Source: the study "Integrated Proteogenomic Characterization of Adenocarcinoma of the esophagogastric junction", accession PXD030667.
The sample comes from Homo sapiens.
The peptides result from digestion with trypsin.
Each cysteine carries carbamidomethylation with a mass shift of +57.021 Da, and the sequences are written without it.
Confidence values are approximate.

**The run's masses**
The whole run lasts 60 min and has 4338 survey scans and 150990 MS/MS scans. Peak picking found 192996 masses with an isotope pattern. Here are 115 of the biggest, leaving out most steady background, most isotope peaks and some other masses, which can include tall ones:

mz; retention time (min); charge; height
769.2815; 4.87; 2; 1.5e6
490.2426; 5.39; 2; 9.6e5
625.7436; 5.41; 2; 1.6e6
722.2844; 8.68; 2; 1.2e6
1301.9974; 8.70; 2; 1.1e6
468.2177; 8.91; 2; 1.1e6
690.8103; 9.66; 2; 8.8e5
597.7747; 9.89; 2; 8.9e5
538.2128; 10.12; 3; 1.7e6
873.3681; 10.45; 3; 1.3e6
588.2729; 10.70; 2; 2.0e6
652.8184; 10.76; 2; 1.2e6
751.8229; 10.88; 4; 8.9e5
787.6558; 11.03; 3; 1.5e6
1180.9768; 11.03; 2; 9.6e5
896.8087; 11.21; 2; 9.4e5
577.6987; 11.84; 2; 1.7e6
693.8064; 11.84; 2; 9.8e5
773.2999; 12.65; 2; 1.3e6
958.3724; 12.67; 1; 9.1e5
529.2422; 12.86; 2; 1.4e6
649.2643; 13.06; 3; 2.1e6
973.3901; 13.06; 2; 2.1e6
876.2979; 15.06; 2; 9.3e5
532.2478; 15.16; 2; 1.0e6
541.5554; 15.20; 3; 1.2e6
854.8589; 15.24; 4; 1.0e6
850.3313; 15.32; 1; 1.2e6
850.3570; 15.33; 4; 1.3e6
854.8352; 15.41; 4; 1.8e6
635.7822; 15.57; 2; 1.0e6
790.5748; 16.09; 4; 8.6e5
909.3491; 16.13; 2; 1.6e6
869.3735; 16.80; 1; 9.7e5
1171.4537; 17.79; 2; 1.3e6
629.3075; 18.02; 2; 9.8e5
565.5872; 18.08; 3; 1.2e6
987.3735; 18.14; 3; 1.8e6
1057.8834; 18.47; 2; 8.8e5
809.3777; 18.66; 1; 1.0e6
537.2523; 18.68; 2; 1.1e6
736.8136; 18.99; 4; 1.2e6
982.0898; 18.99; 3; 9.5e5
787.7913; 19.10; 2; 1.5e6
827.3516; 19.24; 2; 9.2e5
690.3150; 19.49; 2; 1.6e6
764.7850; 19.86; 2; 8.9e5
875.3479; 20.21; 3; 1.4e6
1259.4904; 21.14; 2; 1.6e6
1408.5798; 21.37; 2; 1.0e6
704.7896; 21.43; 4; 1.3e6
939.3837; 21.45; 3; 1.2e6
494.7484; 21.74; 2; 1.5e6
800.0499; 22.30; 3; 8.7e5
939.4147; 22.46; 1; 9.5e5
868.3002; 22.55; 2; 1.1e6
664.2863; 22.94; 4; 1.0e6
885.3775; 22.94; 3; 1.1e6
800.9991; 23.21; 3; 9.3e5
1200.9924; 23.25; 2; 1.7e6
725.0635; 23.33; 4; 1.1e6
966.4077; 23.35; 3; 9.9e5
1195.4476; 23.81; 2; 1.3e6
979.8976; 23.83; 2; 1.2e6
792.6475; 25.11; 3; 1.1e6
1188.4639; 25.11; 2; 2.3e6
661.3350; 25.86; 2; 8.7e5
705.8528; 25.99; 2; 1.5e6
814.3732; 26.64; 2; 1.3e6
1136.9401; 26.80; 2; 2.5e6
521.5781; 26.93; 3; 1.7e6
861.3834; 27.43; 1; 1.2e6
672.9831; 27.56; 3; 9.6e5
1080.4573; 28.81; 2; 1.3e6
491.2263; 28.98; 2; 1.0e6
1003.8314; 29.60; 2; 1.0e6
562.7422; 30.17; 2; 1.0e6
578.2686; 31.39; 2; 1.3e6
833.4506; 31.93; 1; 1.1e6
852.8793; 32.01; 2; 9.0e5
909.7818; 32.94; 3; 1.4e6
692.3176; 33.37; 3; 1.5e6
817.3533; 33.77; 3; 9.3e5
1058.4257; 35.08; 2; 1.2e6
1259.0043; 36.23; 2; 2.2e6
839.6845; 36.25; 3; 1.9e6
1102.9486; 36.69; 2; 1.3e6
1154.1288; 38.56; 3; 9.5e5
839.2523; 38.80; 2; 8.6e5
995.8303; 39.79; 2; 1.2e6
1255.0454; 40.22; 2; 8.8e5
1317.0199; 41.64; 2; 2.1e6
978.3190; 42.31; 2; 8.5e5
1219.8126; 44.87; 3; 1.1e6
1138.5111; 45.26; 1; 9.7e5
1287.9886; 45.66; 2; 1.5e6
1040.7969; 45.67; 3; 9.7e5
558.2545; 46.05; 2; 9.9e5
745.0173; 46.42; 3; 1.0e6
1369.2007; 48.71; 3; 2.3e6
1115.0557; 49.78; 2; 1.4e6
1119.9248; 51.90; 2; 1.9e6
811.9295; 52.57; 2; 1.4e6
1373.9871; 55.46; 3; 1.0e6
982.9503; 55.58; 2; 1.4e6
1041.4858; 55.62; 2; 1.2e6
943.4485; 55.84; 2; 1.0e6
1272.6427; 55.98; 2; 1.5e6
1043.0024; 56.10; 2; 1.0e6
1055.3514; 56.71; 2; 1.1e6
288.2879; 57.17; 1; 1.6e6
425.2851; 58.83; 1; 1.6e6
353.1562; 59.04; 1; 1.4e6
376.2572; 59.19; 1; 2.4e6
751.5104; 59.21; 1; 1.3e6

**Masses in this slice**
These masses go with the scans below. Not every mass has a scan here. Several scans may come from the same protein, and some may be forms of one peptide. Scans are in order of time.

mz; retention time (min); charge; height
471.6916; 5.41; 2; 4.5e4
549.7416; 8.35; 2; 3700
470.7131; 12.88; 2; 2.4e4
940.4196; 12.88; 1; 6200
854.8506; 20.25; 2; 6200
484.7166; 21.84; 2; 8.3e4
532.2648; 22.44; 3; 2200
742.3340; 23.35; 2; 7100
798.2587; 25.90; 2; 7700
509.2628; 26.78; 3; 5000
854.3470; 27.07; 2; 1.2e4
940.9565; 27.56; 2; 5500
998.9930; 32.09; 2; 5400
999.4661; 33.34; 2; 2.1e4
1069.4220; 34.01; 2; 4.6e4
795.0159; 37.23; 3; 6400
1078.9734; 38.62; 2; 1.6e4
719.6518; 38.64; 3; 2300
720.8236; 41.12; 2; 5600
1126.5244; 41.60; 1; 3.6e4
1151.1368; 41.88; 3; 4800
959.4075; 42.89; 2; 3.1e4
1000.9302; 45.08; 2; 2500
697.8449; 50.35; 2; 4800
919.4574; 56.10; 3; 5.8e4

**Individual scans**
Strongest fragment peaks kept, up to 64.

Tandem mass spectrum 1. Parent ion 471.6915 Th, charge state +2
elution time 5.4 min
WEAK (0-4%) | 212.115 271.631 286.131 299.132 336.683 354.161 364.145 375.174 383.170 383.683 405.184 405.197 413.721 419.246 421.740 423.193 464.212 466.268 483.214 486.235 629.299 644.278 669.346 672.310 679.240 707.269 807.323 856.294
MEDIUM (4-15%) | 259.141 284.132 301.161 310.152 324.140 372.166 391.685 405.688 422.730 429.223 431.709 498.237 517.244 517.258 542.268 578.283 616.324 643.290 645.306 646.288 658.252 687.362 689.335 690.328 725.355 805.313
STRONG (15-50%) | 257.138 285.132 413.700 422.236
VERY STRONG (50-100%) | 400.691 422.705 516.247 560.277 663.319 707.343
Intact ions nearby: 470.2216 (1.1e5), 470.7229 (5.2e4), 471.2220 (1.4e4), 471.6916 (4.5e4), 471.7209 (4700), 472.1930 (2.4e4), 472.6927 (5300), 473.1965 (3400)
Matched peaks: {"a2": 257.14, "b2": 285.13, "b3-H2O": 354.16, "b3": 372.17, "p-H3PO4 2+": 422.71, "internal-FSQT": 464.21, "y5-H3PO4": 560.28, "y5": 658.25, "y6-H3PO4": 707.34, "y6": 805.31}
Assignment: HFSQTS[Phospho]R
Conf.: 0.40
Close rivals: HFSQT[Phospho]SR (0.35); HFS[Phospho]QTSR (0.10)
Source protein: Serine-protein kinase ATM (ATM, Q13315)

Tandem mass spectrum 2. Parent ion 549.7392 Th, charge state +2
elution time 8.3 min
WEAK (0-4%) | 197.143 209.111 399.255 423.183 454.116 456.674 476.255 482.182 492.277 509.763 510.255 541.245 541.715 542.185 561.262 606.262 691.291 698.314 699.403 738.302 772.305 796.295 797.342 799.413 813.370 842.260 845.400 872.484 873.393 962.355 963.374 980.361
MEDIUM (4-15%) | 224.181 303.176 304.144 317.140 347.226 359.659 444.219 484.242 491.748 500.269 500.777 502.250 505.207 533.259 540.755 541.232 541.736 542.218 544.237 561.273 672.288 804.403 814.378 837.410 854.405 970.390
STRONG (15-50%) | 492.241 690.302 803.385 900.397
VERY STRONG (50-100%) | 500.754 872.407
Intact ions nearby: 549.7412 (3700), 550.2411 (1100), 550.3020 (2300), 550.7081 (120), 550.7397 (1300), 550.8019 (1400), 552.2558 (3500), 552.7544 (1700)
Matched peaks: {"y2": 303.18, "p-H3PO4 2+": 500.75, "p-NH3 2+": 541.23, "y4-NH3": 544.24, "y4": 561.26, "y5-H2O": 672.29, "y5": 690.30, "y6": 803.39, "y7-H3PO4": 872.41, "y7": 970.39}
Assignment: KS[Phospho]LEEEQR
Conf.: 0.99
Source protein: Isoform 1 of Rho guanine nucleotide exchange factor 7 (ARHGEF7, Q14155-1) (or a close relative)

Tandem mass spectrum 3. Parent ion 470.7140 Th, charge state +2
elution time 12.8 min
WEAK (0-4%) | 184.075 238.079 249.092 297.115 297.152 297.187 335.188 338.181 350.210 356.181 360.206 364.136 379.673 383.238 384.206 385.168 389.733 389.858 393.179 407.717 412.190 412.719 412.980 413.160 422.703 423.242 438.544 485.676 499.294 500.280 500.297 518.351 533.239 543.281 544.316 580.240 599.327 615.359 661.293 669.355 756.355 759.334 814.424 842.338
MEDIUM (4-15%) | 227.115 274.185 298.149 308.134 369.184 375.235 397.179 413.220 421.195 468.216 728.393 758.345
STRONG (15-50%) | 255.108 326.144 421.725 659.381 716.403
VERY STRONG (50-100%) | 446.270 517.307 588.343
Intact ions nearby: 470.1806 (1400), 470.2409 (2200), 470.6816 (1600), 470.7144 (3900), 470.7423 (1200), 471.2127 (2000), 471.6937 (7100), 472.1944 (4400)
Matched peaks: {"b4-H3PO4": 255.11, "y2": 274.19, "b5-H3PO4": 326.14, "y3": 375.24, "b6-H3PO4": 397.18, "p-H3PO4 2+": 421.73, "y4": 446.27, "b7-H3PO4": 468.22, "y5-H2O": 499.29, "y5-NH3": 500.28, "y5": 517.31, "y6": 588.34, "y7": 659.38, "y8": 716.40}
Assignment: GS[Phospho]GAAAATVR
Conf.: 0.99
Source protein: Conserved oligomeric Golgi complex subunit 5 (COG5, Q9UP83)

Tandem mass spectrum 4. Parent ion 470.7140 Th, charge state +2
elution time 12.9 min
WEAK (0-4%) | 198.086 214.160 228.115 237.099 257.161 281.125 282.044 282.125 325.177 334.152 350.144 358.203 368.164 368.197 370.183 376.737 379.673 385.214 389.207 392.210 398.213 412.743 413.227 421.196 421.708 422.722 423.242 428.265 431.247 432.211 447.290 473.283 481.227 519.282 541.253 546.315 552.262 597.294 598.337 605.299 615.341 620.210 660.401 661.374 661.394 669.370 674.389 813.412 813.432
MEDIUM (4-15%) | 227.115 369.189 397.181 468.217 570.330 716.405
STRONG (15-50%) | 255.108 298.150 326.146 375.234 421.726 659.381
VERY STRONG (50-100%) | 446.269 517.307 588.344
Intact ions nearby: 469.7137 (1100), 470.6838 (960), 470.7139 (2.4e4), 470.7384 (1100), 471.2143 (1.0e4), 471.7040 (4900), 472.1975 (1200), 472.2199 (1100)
The same precursor as scan 3 and at about the same time. Recurring here: scan 3's y3, y4, y5, y6, y7 and y8.
Matched peaks: {"b4-H3PO4": 255.11, "y2-NH3": 257.16, "b3": 282.04, "b5-H3PO4": 326.15, "y3-NH3": 358.20, "y3": 375.23, "b6-H3PO4": 397.18, "p-H3PO4 2+": 421.73, "y4-H2O": 428.27, "y4": 446.27, "b7-H3PO4": 468.22, "y5": 517.31, "y6-H2O": 570.33, "y6": 588.34, "y7": 659.38, "y8": 716.41}
Assignment: GS[Phospho]GAAAATVR
Conf.: 0.99
Source protein: Conserved oligomeric Golgi complex subunit 5 (COG5, Q9UP83)

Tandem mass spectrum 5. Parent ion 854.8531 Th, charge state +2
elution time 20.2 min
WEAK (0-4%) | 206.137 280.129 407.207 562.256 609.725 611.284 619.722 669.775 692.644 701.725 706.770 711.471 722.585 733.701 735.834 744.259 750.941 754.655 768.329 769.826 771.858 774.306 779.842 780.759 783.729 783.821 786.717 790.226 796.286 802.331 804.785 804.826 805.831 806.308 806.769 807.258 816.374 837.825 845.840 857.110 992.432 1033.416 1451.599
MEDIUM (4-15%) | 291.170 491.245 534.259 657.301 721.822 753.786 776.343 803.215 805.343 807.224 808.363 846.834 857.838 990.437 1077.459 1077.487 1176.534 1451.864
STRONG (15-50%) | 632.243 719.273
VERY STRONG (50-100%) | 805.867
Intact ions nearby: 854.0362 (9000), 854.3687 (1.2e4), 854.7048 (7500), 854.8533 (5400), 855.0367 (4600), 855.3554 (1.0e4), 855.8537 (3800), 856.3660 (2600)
Matched peaks: {"y5": 491.25, "b5": 632.24, "y13 2+": 657.30, "b6": 719.27, "y14 2+": 721.82, "p-H3PO4 2+": 805.87, "y10": 990.44, "y11": 1077.46, "y12": 1176.53}
Assignment: S[Phospho]VEHVSPDTADAESGK
Conf.: 0.90
Source protein: RB1-inducible coiled-coil protein 1 (RB1CC1, Q8TDY2)

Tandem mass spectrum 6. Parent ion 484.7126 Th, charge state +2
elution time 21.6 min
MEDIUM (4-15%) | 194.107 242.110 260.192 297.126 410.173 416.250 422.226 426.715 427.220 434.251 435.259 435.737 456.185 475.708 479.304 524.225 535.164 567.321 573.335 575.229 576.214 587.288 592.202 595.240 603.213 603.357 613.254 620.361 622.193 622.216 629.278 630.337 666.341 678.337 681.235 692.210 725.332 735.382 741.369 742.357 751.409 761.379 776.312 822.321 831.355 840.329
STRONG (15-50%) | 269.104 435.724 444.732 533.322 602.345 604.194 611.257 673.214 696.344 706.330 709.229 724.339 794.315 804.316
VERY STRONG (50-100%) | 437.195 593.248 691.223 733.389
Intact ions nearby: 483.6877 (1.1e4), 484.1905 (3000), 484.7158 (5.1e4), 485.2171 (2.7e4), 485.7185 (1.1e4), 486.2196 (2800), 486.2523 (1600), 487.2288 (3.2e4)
Matched peaks: {"y2": 260.19, "b2": 269.10, "y4-H2O": 416.25, "y4": 434.25, "p-H3PO4 2+": 435.72, "b4-H3PO4": 437.20, "p-H2O 2+": 475.71, "b5-H3PO4": 524.23, "y5": 533.32, "b4": 535.16, "y6-H3PO4": 602.35, "b5-H2O": 604.19, "b6-H3PO4": 611.26, "b5": 622.19, "a6": 681.24, "b6-H2O": 691.22, "b6": 709.23, "b7-H3PO4": 724.34, "y7-H3PO4": 733.39, "a7": 794.32, "b7-H2O": 804.32, "b7": 822.32, "y7": 831.36}
Assignment: HMS[Phospho]VSSIK
Conf.: 0.99
Source protein: Replication protein A 32 kDa subunit (RPA2, P15927)

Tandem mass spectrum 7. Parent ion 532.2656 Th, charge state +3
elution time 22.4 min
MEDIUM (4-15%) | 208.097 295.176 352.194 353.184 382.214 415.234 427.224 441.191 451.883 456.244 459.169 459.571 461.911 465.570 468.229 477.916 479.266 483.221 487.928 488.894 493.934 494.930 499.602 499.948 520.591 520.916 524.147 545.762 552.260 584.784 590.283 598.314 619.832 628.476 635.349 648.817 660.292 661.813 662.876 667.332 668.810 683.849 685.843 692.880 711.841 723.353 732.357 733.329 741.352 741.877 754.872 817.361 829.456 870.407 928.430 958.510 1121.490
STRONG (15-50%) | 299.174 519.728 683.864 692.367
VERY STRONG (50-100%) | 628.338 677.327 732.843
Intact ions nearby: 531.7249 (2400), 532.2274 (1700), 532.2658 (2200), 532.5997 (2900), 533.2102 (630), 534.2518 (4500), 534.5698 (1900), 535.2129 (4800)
Matched peaks: {"b3": 299.17, "y8-H3PO4 2+": 415.23, "b4": 427.22, "y9-H3PO4 2+": 479.27, "p-H3PO4 3+": 499.60, "y9-NH3 2+": 519.73, "y10 2+": 584.78, "y12-H3PO4 2+": 628.34, "y11 2+": 648.82, "y12-NH3 2+": 668.81, "y12 2+": 677.33, "y13-H3PO4 2+": 692.37, "y13-H2O 2+": 732.36, "y13-NH3 2+": 732.84, "y13 2+": 741.35, "y8-H3PO4": 829.46, "y7": 870.41}
Assignment: LQGQLQGGSREIT[Phospho]K
Conf.: 0.60
Close rivals: LQGQLQGGS[Phospho]REITK (0.40)
Source protein: Conserved oligomeric Golgi complex subunit 5 (COG5, Q9UP83)

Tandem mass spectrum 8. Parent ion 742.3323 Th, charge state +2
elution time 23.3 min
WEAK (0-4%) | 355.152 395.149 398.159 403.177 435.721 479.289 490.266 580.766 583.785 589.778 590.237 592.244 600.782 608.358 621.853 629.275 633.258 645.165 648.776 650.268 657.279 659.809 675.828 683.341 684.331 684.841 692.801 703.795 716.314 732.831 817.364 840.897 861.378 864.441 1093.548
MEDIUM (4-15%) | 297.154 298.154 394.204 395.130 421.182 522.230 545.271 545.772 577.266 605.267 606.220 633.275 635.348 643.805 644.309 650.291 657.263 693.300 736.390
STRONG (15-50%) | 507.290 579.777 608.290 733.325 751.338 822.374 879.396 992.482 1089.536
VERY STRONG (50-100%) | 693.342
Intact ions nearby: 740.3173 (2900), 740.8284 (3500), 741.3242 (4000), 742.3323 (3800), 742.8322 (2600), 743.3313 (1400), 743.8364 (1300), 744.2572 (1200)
Matched peaks: {"b3-H3PO4": 297.15, "b4-H3PO4": 394.20, "b3": 395.13, "b5-H3PO4": 507.29, "y10 2+": 545.27, "y11-NH3 2+": 600.78, "b5": 605.27, "y6": 693.34, "p-H2O 2+": 733.33, "y8": 879.40, "y9": 992.48, "y10": 1089.54}
Assignment: S[Phospho]VQPLADEDSKSK
Conf.: 0.90
Source protein: Dual specificity calcium/calmodulin-dependent 3',5'-cyclic nucleotide phosphodiesterase 1B (PDE1B, Q01064)

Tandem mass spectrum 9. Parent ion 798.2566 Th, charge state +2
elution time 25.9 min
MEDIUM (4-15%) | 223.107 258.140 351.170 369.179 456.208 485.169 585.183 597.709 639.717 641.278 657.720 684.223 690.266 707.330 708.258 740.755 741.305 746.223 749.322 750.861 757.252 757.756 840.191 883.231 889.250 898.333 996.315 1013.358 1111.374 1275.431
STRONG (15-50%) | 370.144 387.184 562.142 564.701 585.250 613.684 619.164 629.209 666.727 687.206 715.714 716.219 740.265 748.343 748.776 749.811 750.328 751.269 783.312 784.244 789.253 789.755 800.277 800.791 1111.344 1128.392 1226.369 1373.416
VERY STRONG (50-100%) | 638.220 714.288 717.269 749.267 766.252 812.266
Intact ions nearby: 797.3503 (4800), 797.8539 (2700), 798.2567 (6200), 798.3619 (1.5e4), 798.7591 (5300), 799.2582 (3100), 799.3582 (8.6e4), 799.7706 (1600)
Matched peaks: {"y3": 485.17, "p-H3PO4 2+": 749.27, "p-H2O 2+": 789.25, "p-NH3 2+": 789.76, "b8-H3PO4": 898.33, "b8": 996.32, "b9-H3PO4": 1013.36, "b9": 1111.34}
Assignment: S[Phospho]QEESPEEDT[Phospho]ER
Conf.: 0.30
Close rivals: SQEES[Phospho]PEEDT[Phospho]ER (0.20); S[Phospho]QEES[Phospho]PEEDTER (0.10)
Source protein: Histone-lysine N-methyltransferase PRDM9 (PRDM9, Q9NQV7), if the peptide is right

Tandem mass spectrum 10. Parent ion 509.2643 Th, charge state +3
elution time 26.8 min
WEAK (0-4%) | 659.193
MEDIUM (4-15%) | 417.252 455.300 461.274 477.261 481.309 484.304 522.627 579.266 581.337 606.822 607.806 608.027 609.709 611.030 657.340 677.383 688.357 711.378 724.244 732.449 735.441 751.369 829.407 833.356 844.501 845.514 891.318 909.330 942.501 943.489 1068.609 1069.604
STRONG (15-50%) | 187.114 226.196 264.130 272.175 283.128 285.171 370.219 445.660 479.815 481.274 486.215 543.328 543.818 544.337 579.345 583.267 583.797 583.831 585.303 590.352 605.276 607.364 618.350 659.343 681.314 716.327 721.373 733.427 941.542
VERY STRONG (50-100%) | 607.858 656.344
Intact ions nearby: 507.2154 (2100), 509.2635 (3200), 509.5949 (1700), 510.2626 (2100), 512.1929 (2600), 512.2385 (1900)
Matched peaks: {"y9-H3PO4 2+": 543.33, "y4": 579.27, "y9-NH3 2+": 583.80, "y11-H3PO4 2+": 607.36, "y5-H3PO4": 618.35, "y11 2+": 656.34, "y5": 716.33, "y6": 829.41, "y7-H3PO4": 844.50, "y7": 942.50}
Assignment: DVGAQILLHS[Phospho]HKK
Conf.: 0.99
Source protein: Cytosolic non-specific dipeptidase (CNDP2, Q96KP4)

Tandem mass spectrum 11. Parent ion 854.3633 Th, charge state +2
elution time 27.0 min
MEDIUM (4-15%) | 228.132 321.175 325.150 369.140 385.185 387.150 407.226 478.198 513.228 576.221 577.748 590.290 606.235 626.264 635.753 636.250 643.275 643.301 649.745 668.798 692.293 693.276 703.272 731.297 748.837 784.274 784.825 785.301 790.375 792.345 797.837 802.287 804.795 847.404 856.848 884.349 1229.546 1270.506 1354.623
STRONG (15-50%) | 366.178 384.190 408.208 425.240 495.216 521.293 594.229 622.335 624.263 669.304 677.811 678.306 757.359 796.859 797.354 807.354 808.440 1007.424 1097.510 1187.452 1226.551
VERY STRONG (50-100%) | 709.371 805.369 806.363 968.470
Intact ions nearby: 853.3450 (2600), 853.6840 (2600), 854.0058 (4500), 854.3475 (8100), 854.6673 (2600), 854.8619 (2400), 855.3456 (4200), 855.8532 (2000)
Matched peaks: {"internal-VQ": 228.13, "y3": 321.18, "internal-QEE-H2O": 369.14, "b4-H3PO4": 384.19, "internal-QEE": 387.15, "y4": 408.21, "b5-H3PO4": 513.23, "y5": 521.29, "y6": 622.34, "y12-H2O 2+": 668.80, "y12-NH3 2+": 669.30, "y12 2+": 677.81, "y7": 709.37, "p-H3PO4 2+": 805.37, "y8": 808.44, "y9": 968.47, "y10": 1097.51, "y11": 1226.55, "y12": 1354.62}
Assignment: S[Phospho]SVQEECVSTISSSK
Conf.: 0.75
Close rivals: SS[Phospho]VQEECVSTISSSK (0.20)
Source protein: tRNA methyltransferase 10 homolog C (TRMT10C, Q7L0Y3)

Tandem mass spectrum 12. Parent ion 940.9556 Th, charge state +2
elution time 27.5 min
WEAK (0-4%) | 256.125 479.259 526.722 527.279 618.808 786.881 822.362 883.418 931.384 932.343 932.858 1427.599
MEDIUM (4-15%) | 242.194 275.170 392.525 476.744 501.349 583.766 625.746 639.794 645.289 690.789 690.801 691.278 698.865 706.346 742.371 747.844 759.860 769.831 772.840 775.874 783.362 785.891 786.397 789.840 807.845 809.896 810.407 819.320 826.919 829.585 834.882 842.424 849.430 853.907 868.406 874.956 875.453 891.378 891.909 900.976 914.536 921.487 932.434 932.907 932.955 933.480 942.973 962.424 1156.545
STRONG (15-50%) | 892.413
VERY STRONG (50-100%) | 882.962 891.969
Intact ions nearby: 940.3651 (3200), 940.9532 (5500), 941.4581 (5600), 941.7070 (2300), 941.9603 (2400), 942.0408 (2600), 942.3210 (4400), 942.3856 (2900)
Matched peaks: {"y2": 275.17, "b11 2+": 690.79, "y11-H2O 2+": 698.87, "y12-H3PO4 2+": 742.37, "y13-H3PO4 2+": 785.89, "y13-H3PO4 2+ isotope": 786.40, "y13 2+": 834.88, "p-H3PO4 2+": 891.97, "y7": 914.54, "p-NH3 2+": 932.43}
Assignment: LVSS[Phospho]QEQDREQLIQK
Conf.: 0.85
Close rivals: LVS[Phospho]SQEQDREQLIQK (0.05)
Source protein: RB1-inducible coiled-coil protein 1 (RB1CC1, Q8TDY2)

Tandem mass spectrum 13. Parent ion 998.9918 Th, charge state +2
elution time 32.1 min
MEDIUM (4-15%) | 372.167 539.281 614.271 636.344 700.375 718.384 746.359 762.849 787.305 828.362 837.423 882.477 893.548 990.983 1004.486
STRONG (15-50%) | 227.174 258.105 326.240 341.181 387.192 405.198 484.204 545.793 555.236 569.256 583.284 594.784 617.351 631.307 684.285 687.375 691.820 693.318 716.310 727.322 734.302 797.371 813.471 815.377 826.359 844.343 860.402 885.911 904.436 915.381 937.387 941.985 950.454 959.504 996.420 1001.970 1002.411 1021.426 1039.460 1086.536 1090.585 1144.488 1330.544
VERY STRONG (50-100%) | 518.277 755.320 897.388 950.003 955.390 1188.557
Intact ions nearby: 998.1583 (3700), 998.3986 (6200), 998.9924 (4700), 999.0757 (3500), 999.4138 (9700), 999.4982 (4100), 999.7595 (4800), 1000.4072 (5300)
Matched peaks: {"b2": 227.17, "b3": 326.24, "y3-H2O": 387.19, "y3": 405.20, "y4": 518.28, "y5": 617.35, "b11-H2O 2+": 631.31, "y6-H2O": 700.38, "y6": 718.38, "y13-H2O 2+": 762.85, "b7": 813.47, "b8-H3PO4": 882.48, "y15 2+": 885.91, "p-H3PO4 2+": 950.00, "y10-H3PO4": 1086.54}
Assignment: IIVEETKS[Phospho]NGQTVIEEK
Conf.: 0.95
Source protein: Isoform 1 of Rho guanine nucleotide exchange factor 7 (ARHGEF7, Q14155-1) (or a close relative)

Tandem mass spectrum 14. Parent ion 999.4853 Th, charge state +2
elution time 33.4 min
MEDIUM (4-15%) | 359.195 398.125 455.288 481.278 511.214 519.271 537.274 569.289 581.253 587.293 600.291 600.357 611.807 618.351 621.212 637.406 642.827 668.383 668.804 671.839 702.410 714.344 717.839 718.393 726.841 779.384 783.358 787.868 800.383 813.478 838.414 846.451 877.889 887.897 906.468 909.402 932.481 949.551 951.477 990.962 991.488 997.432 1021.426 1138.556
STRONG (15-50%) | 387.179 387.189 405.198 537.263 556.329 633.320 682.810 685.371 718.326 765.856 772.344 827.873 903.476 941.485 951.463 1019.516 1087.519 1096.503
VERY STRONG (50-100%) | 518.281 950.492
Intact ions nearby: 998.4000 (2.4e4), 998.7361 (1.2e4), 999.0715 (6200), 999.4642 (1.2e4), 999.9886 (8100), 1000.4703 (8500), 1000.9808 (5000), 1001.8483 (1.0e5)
Relative to scan 13, the neutral mass is about 0.99 Da heavier. Shared peaks include that scan's b7, y3, y4 and y6.
Matched peaks: {"y3-H2O": 387.19, "y3": 405.20, "b4": 455.29, "y4": 518.28, "b12-NH3 2+": 682.81, "b6": 685.37, "y6": 718.39, "y13 2+": 772.34, "y14-H3PO4 2+": 787.87, "b7": 813.48, "y14-H2O 2+": 827.87, "y7": 846.45, "y15-NH3 2+": 877.89, "y8": 903.48, "p-H3PO4 2+": 950.49, "p-NH3 2+": 990.96, "y10-H3PO4": 1087.52}
Assignment: IIVEETKS[Phospho]N[Deamidated]GQTVIEEK
Conf.: 0.90
Source protein: Isoform 1 of Rho guanine nucleotide exchange factor 7 (ARHGEF7, Q14155-1) (or a close relative)

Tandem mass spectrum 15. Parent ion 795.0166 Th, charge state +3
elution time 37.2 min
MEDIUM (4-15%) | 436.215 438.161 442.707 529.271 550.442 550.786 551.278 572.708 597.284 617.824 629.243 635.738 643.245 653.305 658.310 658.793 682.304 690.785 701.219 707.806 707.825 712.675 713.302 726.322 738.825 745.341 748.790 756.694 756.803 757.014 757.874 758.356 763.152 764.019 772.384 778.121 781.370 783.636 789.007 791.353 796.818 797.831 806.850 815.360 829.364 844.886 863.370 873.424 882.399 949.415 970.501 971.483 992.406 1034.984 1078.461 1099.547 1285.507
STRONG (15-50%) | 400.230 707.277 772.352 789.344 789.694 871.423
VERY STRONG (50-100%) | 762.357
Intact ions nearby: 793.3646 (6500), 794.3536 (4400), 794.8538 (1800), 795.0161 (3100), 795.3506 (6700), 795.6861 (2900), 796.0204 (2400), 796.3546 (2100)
Matched peaks: none
Assignment: no peptide assigned

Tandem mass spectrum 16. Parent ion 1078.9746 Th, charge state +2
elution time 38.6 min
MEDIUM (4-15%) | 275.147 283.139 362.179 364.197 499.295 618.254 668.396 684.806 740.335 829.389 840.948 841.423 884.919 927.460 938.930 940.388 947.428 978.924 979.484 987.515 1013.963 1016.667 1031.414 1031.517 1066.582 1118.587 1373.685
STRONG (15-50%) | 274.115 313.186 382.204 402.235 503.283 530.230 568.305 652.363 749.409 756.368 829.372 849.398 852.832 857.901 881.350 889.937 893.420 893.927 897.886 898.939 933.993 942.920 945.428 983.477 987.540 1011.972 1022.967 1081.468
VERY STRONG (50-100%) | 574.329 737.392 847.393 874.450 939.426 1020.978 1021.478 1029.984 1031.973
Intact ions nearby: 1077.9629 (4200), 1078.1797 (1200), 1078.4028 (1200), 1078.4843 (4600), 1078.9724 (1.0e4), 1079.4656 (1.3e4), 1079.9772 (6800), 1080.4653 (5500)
Matched peaks: {"b2": 274.12, "b5": 530.23, "y5": 574.33, "y6": 737.39, "y15-H3PO4 2+": 857.90, "y7": 874.45, "y16-H3PO4 2+": 893.42, "y16-H3PO4 2+ isotope": 893.93, "y15-H2O 2+": 897.89, "b17-H3PO4 2+": 942.92, "y8": 987.54, "p-H3PO4 2+": 1029.98, "y11": 1373.69}
Assignment: SWAQGSS[Phospho]EQELHYASLQR
Conf.: 0.85
Close rivals: SWAQGS[Phospho]SEQELHYASLQR (0.15)
Source protein: Leukocyte-specific transcript 1 protein (LST1, O00453)

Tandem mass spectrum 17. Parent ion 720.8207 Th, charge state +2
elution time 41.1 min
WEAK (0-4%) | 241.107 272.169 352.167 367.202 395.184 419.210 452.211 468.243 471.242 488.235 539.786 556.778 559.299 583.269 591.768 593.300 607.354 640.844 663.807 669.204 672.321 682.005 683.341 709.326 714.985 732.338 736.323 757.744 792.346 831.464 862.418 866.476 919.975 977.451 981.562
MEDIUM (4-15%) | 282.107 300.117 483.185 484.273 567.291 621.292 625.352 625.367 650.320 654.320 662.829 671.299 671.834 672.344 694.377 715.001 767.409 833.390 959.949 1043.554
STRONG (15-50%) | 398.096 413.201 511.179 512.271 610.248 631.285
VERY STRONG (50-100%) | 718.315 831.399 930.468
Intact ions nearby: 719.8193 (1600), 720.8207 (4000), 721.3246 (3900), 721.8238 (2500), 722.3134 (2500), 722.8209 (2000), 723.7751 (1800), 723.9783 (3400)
Matched peaks: {"y2": 272.17, "b3-H3PO4": 300.12, "b3": 398.10, "b4-H3PO4": 413.20, "y3": 419.21, "a4": 483.19, "b4": 511.18, "b5-H3PO4": 512.27, "y5-CH4SO": 567.29, "b5": 610.25, "b6-H3PO4": 625.35, "y5": 631.29, "y6-CH4SO": 654.32, "p-H3PO4 2+": 671.83, "y6": 718.32, "b7-H2O": 792.35, "y7": 831.40, "y8-CH4SO": 866.48, "y8": 930.47, "y9": 1043.55}
Assignment: S[Phospho]TELVLSPDM[Oxidation]PR
Conf.: 0.55
Close rivals: ST[Phospho]ELVLSPDM[Oxidation]PR (0.45)
Source protein: RB1-inducible coiled-coil protein 1 (RB1CC1, Q8TDY2)

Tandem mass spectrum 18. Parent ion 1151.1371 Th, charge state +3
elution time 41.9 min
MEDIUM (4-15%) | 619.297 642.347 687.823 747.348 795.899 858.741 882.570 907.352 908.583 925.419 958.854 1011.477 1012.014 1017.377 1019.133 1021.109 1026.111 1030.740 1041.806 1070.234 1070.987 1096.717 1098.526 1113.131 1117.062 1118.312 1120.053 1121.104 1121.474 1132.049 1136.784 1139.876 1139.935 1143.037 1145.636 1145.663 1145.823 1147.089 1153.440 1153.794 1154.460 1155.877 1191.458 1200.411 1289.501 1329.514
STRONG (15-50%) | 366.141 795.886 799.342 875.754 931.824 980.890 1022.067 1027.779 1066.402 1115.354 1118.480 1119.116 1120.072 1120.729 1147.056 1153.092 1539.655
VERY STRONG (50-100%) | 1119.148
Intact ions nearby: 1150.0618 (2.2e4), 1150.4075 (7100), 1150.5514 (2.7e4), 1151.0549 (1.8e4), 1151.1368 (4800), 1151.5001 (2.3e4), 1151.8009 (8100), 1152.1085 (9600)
Matched peaks: none
Assignment: unknown

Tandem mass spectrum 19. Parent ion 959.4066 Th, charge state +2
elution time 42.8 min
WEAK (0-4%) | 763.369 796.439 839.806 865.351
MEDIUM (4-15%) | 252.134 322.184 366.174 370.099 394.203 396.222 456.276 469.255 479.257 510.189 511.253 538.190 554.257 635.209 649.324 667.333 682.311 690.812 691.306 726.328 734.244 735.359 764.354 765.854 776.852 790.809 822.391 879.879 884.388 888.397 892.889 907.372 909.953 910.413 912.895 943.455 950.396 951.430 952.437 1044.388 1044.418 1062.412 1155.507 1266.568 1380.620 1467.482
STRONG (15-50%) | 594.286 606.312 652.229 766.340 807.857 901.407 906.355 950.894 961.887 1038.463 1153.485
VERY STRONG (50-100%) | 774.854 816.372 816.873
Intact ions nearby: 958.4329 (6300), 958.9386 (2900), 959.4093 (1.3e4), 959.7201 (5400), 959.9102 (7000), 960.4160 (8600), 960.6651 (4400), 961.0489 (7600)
Matched peaks: {"y2": 322.18, "b3": 370.10, "internal-PANL": 396.22, "y3": 469.26, "b5": 538.19, "b6-H3PO4": 554.26, "y4": 606.31, "b6-NH3": 635.21, "b6": 652.23, "b7-H3PO4": 667.33, "y11 2+": 690.81, "y12 2+": 726.33, "y5": 735.36, "y13-H2O 2+": 765.85, "y13-NH3 2+": 766.34, "y13 2+": 774.85, "y14-H3PO4 2+": 816.37, "y14-H3PO4 2+ isotope": 816.87, "y6": 822.39, "y14 2+": 865.35, "y15-NH3 2+": 907.37, "p-H3PO4 2+": 910.41, "p-H2O 2+": 950.40, "p-NH3 2+": 950.89, "y7": 951.43, "y7 isotope": 952.44, "y8": 1038.46, "y9": 1153.49, "y10": 1266.57, "y11": 1380.62}
Assignment: STT[Phospho]PANLDSESEHFFR
Conf.: 0.90
Close rivals: S[Phospho]TTPANLDSESEHFFR (0.05)
Source protein: Serine-protein kinase ATM (ATM, Q13315)

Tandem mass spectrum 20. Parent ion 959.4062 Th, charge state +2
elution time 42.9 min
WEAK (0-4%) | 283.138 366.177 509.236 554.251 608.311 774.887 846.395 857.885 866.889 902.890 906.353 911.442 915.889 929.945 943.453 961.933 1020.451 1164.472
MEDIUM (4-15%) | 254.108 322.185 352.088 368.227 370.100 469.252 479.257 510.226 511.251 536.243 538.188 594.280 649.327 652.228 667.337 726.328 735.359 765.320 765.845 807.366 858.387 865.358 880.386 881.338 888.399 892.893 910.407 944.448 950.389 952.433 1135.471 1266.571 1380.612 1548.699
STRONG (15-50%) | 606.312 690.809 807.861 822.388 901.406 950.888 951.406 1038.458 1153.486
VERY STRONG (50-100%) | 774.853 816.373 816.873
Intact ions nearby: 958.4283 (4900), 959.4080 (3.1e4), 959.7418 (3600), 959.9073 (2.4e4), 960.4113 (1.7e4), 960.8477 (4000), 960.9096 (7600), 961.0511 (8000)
Same precursor as scan 19 and at about the same time. The peaks in common include scan 19's y8, y9, y10, y11, y11 2+, y12 2+, y13 2+ and y14 2+.
Matched peaks: {"internal-PAN": 283.14, "y2": 322.19, "b3-H2O": 352.09, "b3": 370.10, "y3": 469.25, "internal-PANLD": 511.25, "b5": 538.19, "b6-H3PO4": 554.25, "y4": 606.31, "b6": 652.23, "b7-H3PO4": 667.34, "y11 2+": 690.81, "y12 2+": 726.33, "y5": 735.36, "b7": 765.32, "y13-H2O 2+": 765.85, "y13 2+": 774.85, "y14-H3PO4 2+": 816.37, "y14-H3PO4 2+ isotope": 816.87, "y6": 822.39, "y14 2+": 865.36, "y15-H3PO4 2+": 866.89, "p-H3PO4 2+": 910.41, "y15 2+": 915.89, "p-H2O 2+": 950.39, "p-NH3 2+": 950.89, "y8-H2O": 1020.45, "y8": 1038.46, "y9-H2O": 1135.47, "y9": 1153.49, "y10": 1266.57, "y11": 1380.61, "y13": 1548.70}
Assignment: STT[Phospho]PANLDSESEHFFR
Conf.: 0.99
Source protein: Serine-protein kinase ATM (ATM, Q13315)

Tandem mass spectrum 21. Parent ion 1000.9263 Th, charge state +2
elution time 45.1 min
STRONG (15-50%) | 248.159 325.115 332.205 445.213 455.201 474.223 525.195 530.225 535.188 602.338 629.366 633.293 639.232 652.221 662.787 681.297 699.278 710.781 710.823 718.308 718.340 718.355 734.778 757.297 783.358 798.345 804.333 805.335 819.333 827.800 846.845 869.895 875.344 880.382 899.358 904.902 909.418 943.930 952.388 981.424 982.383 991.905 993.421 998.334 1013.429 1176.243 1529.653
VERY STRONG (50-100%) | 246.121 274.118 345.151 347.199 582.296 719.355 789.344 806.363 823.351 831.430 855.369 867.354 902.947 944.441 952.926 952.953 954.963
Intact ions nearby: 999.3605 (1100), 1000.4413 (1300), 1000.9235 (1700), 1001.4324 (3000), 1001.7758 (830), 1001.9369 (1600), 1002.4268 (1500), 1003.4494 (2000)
Matched peaks: {"a2": 246.12, "b2": 274.12, "b3": 345.15, "y3": 347.20, "b4-H2O": 455.20, "b12 2+": 710.78, "y6": 718.36, "y7": 831.43, "y15-H2O 2+": 855.37, "p-H2O 2+": 991.91}
Assignment: SWAQGSS[Phospho]EQELHYASLQ
Conf.: 0.35
Close rivals: SWAQGS[Phospho]SEQELHYASLQ (0.15)
Source protein: Leukocyte-specific transcript 1 protein (LST1, O00453), if the peptide is right

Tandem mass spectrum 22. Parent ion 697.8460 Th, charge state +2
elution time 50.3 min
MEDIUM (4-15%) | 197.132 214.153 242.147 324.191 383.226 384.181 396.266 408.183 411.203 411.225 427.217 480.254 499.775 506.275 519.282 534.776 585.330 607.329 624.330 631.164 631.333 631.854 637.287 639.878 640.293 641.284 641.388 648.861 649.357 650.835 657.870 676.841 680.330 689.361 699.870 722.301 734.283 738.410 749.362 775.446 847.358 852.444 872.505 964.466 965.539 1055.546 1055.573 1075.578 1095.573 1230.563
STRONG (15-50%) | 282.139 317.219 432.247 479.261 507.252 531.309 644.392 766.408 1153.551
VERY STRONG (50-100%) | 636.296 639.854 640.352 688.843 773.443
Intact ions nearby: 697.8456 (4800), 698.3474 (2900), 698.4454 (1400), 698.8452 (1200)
Matched peaks: {"a2": 214.15, "b2": 242.15, "b3-NH3": 282.14, "y3": 317.22, "y4": 432.25, "y10-H3PO4 2+": 499.78, "y5": 531.31, "y6": 644.39, "p-H3PO4 2+": 648.86, "p-H3PO4 2+ isotope": 649.36, "p-H2O 2+": 688.84, "b7-NH3": 734.28, "b8-H3PO4": 766.41, "y7": 773.44, "b8-NH3": 847.36, "y8": 872.51, "y11-H3PO4": 1055.57, "y11": 1153.55, "b12-H2O": 1230.56}
Assignment: QLGGS[Phospho]VELVDIGK
Conf.: 0.99
Source protein: Cytosolic non-specific dipeptidase (CNDP2, Q96KP4)

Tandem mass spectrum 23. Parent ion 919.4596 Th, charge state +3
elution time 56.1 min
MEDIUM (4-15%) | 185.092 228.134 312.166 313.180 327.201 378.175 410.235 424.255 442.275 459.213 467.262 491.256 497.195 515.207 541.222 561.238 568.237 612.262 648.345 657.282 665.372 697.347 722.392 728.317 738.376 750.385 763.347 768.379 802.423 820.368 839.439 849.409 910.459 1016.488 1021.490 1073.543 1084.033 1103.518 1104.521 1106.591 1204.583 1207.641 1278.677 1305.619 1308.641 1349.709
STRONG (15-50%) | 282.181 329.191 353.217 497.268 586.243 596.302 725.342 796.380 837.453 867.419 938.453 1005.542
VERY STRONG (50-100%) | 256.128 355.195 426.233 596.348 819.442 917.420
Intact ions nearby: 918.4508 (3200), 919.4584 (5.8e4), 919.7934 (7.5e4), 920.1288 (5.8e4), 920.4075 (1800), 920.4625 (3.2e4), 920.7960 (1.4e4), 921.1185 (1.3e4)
Matched peaks: {"b2": 185.09, "b12 2+": 665.37, "y6": 738.38, "y7-H2O": 849.41, "y7": 867.42, "y8": 938.45}
Assignment: SPDSYQKILLAICEQAAETNNVYK picked at isotope +1
Conf.: 0.55
Source protein: Serine-protein kinase ATM (ATM, Q13315), if the peptide is right

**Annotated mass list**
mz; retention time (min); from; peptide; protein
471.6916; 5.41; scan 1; HFSQTS[Phospho]R (site uncertain); ATM
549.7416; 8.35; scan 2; KS[Phospho]LEEEQR; ARHGEF7 (or a close relative)
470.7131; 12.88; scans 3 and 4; GS[Phospho]GAAAATVR; COG5
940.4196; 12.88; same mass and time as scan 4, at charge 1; GS[Phospho]GAAAATVR; COG5
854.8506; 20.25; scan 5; S[Phospho]VEHVSPDTADAESGK; RB1CC1
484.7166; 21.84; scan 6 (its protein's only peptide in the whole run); HMS[Phospho]VSSIK; RPA2 (rests on one peptide)
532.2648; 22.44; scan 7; LQGQLQGGSREIT[Phospho]K (site uncertain); COG5
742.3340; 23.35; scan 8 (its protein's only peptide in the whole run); S[Phospho]VQPLADEDSKSK; PDE1B (rests on one peptide)
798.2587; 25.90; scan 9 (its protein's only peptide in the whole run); S[Phospho]QEESPEEDT[Phospho]ER (only a guess); PRDM9, if the peptide is right (rests on one peptide)
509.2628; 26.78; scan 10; DVGAQILLHS[Phospho]HKK; CNDP2
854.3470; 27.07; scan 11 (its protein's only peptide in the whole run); S[Phospho]SVQEECVSTISSSK (site uncertain); TRMT10C (rests on one peptide)
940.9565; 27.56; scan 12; LVSS[Phospho]QEQDREQLIQK (site uncertain); RB1CC1
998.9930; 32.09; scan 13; IIVEETKS[Phospho]NGQTVIEEK; ARHGEF7 (or a close relative)
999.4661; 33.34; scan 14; IIVEETKS[Phospho]N[Deamidated]GQTVIEEK; ARHGEF7 (or a close relative)
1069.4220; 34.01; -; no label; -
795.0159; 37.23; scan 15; no label; -
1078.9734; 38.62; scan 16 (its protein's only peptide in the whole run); SWAQGSS[Phospho]EQELHYASLQR (site uncertain); LST1 (rests on one peptide)
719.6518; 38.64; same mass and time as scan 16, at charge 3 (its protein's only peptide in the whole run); SWAQGSS[Phospho]EQELHYASLQR (site uncertain); LST1 (rests on one peptide)
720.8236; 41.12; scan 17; S[Phospho]TELVLSPDM[Oxidation]PR (site uncertain); RB1CC1
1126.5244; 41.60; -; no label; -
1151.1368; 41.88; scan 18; no label; -
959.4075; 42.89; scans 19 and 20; STT[Phospho]PANLDSESEHFFR; ATM
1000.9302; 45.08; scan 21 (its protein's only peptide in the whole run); SWAQGSS[Phospho]EQELHYASLQ (only a guess); LST1, if the peptide is right (rests on one peptide)
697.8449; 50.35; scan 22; QLGGS[Phospho]VELVDIGK; CNDP2
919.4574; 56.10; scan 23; SPDSYQKILLAICEQAAETNNVYK picked at isotope +1 (uncertain); ATM, if the peptide is right

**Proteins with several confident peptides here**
- Scans 1, 19 and 20: 2 peptides of Serine-protein kinase ATM (ATM, Q13315). These scans cover residues 1876-1898 of its 3056 residues. Scan 23 may belong here too.
- Scans 2, 13 and 14: 2 peptides of Isoform 1 of Rho guanine nucleotide exchange factor 7 (ARHGEF7, Q14155-1). These scans cover residues 572-588 and 613-620 of its 646 residues. Each could also come from a close relative.
- Scans 3, 4 and 7: 2 peptides of Conserved oligomeric Golgi complex subunit 5 (COG5, Q9UP83). These scans cover residues 48-57 and 189-202 of its 860 residues.
- Scans 5, 12 and 17: 3 peptides of RB1-inducible coiled-coil protein 1 (RB1CC1, Q8TDY2). These scans cover residues 237-248, 261-276 and 1219-1233 of its 1594 residues.
- Scans 10 and 22: 2 peptides of Cytosolic non-specific dipeptidase (CNDP2, Q96KP4). These scans cover residues 54-66 and 290-302 of its 475 residues.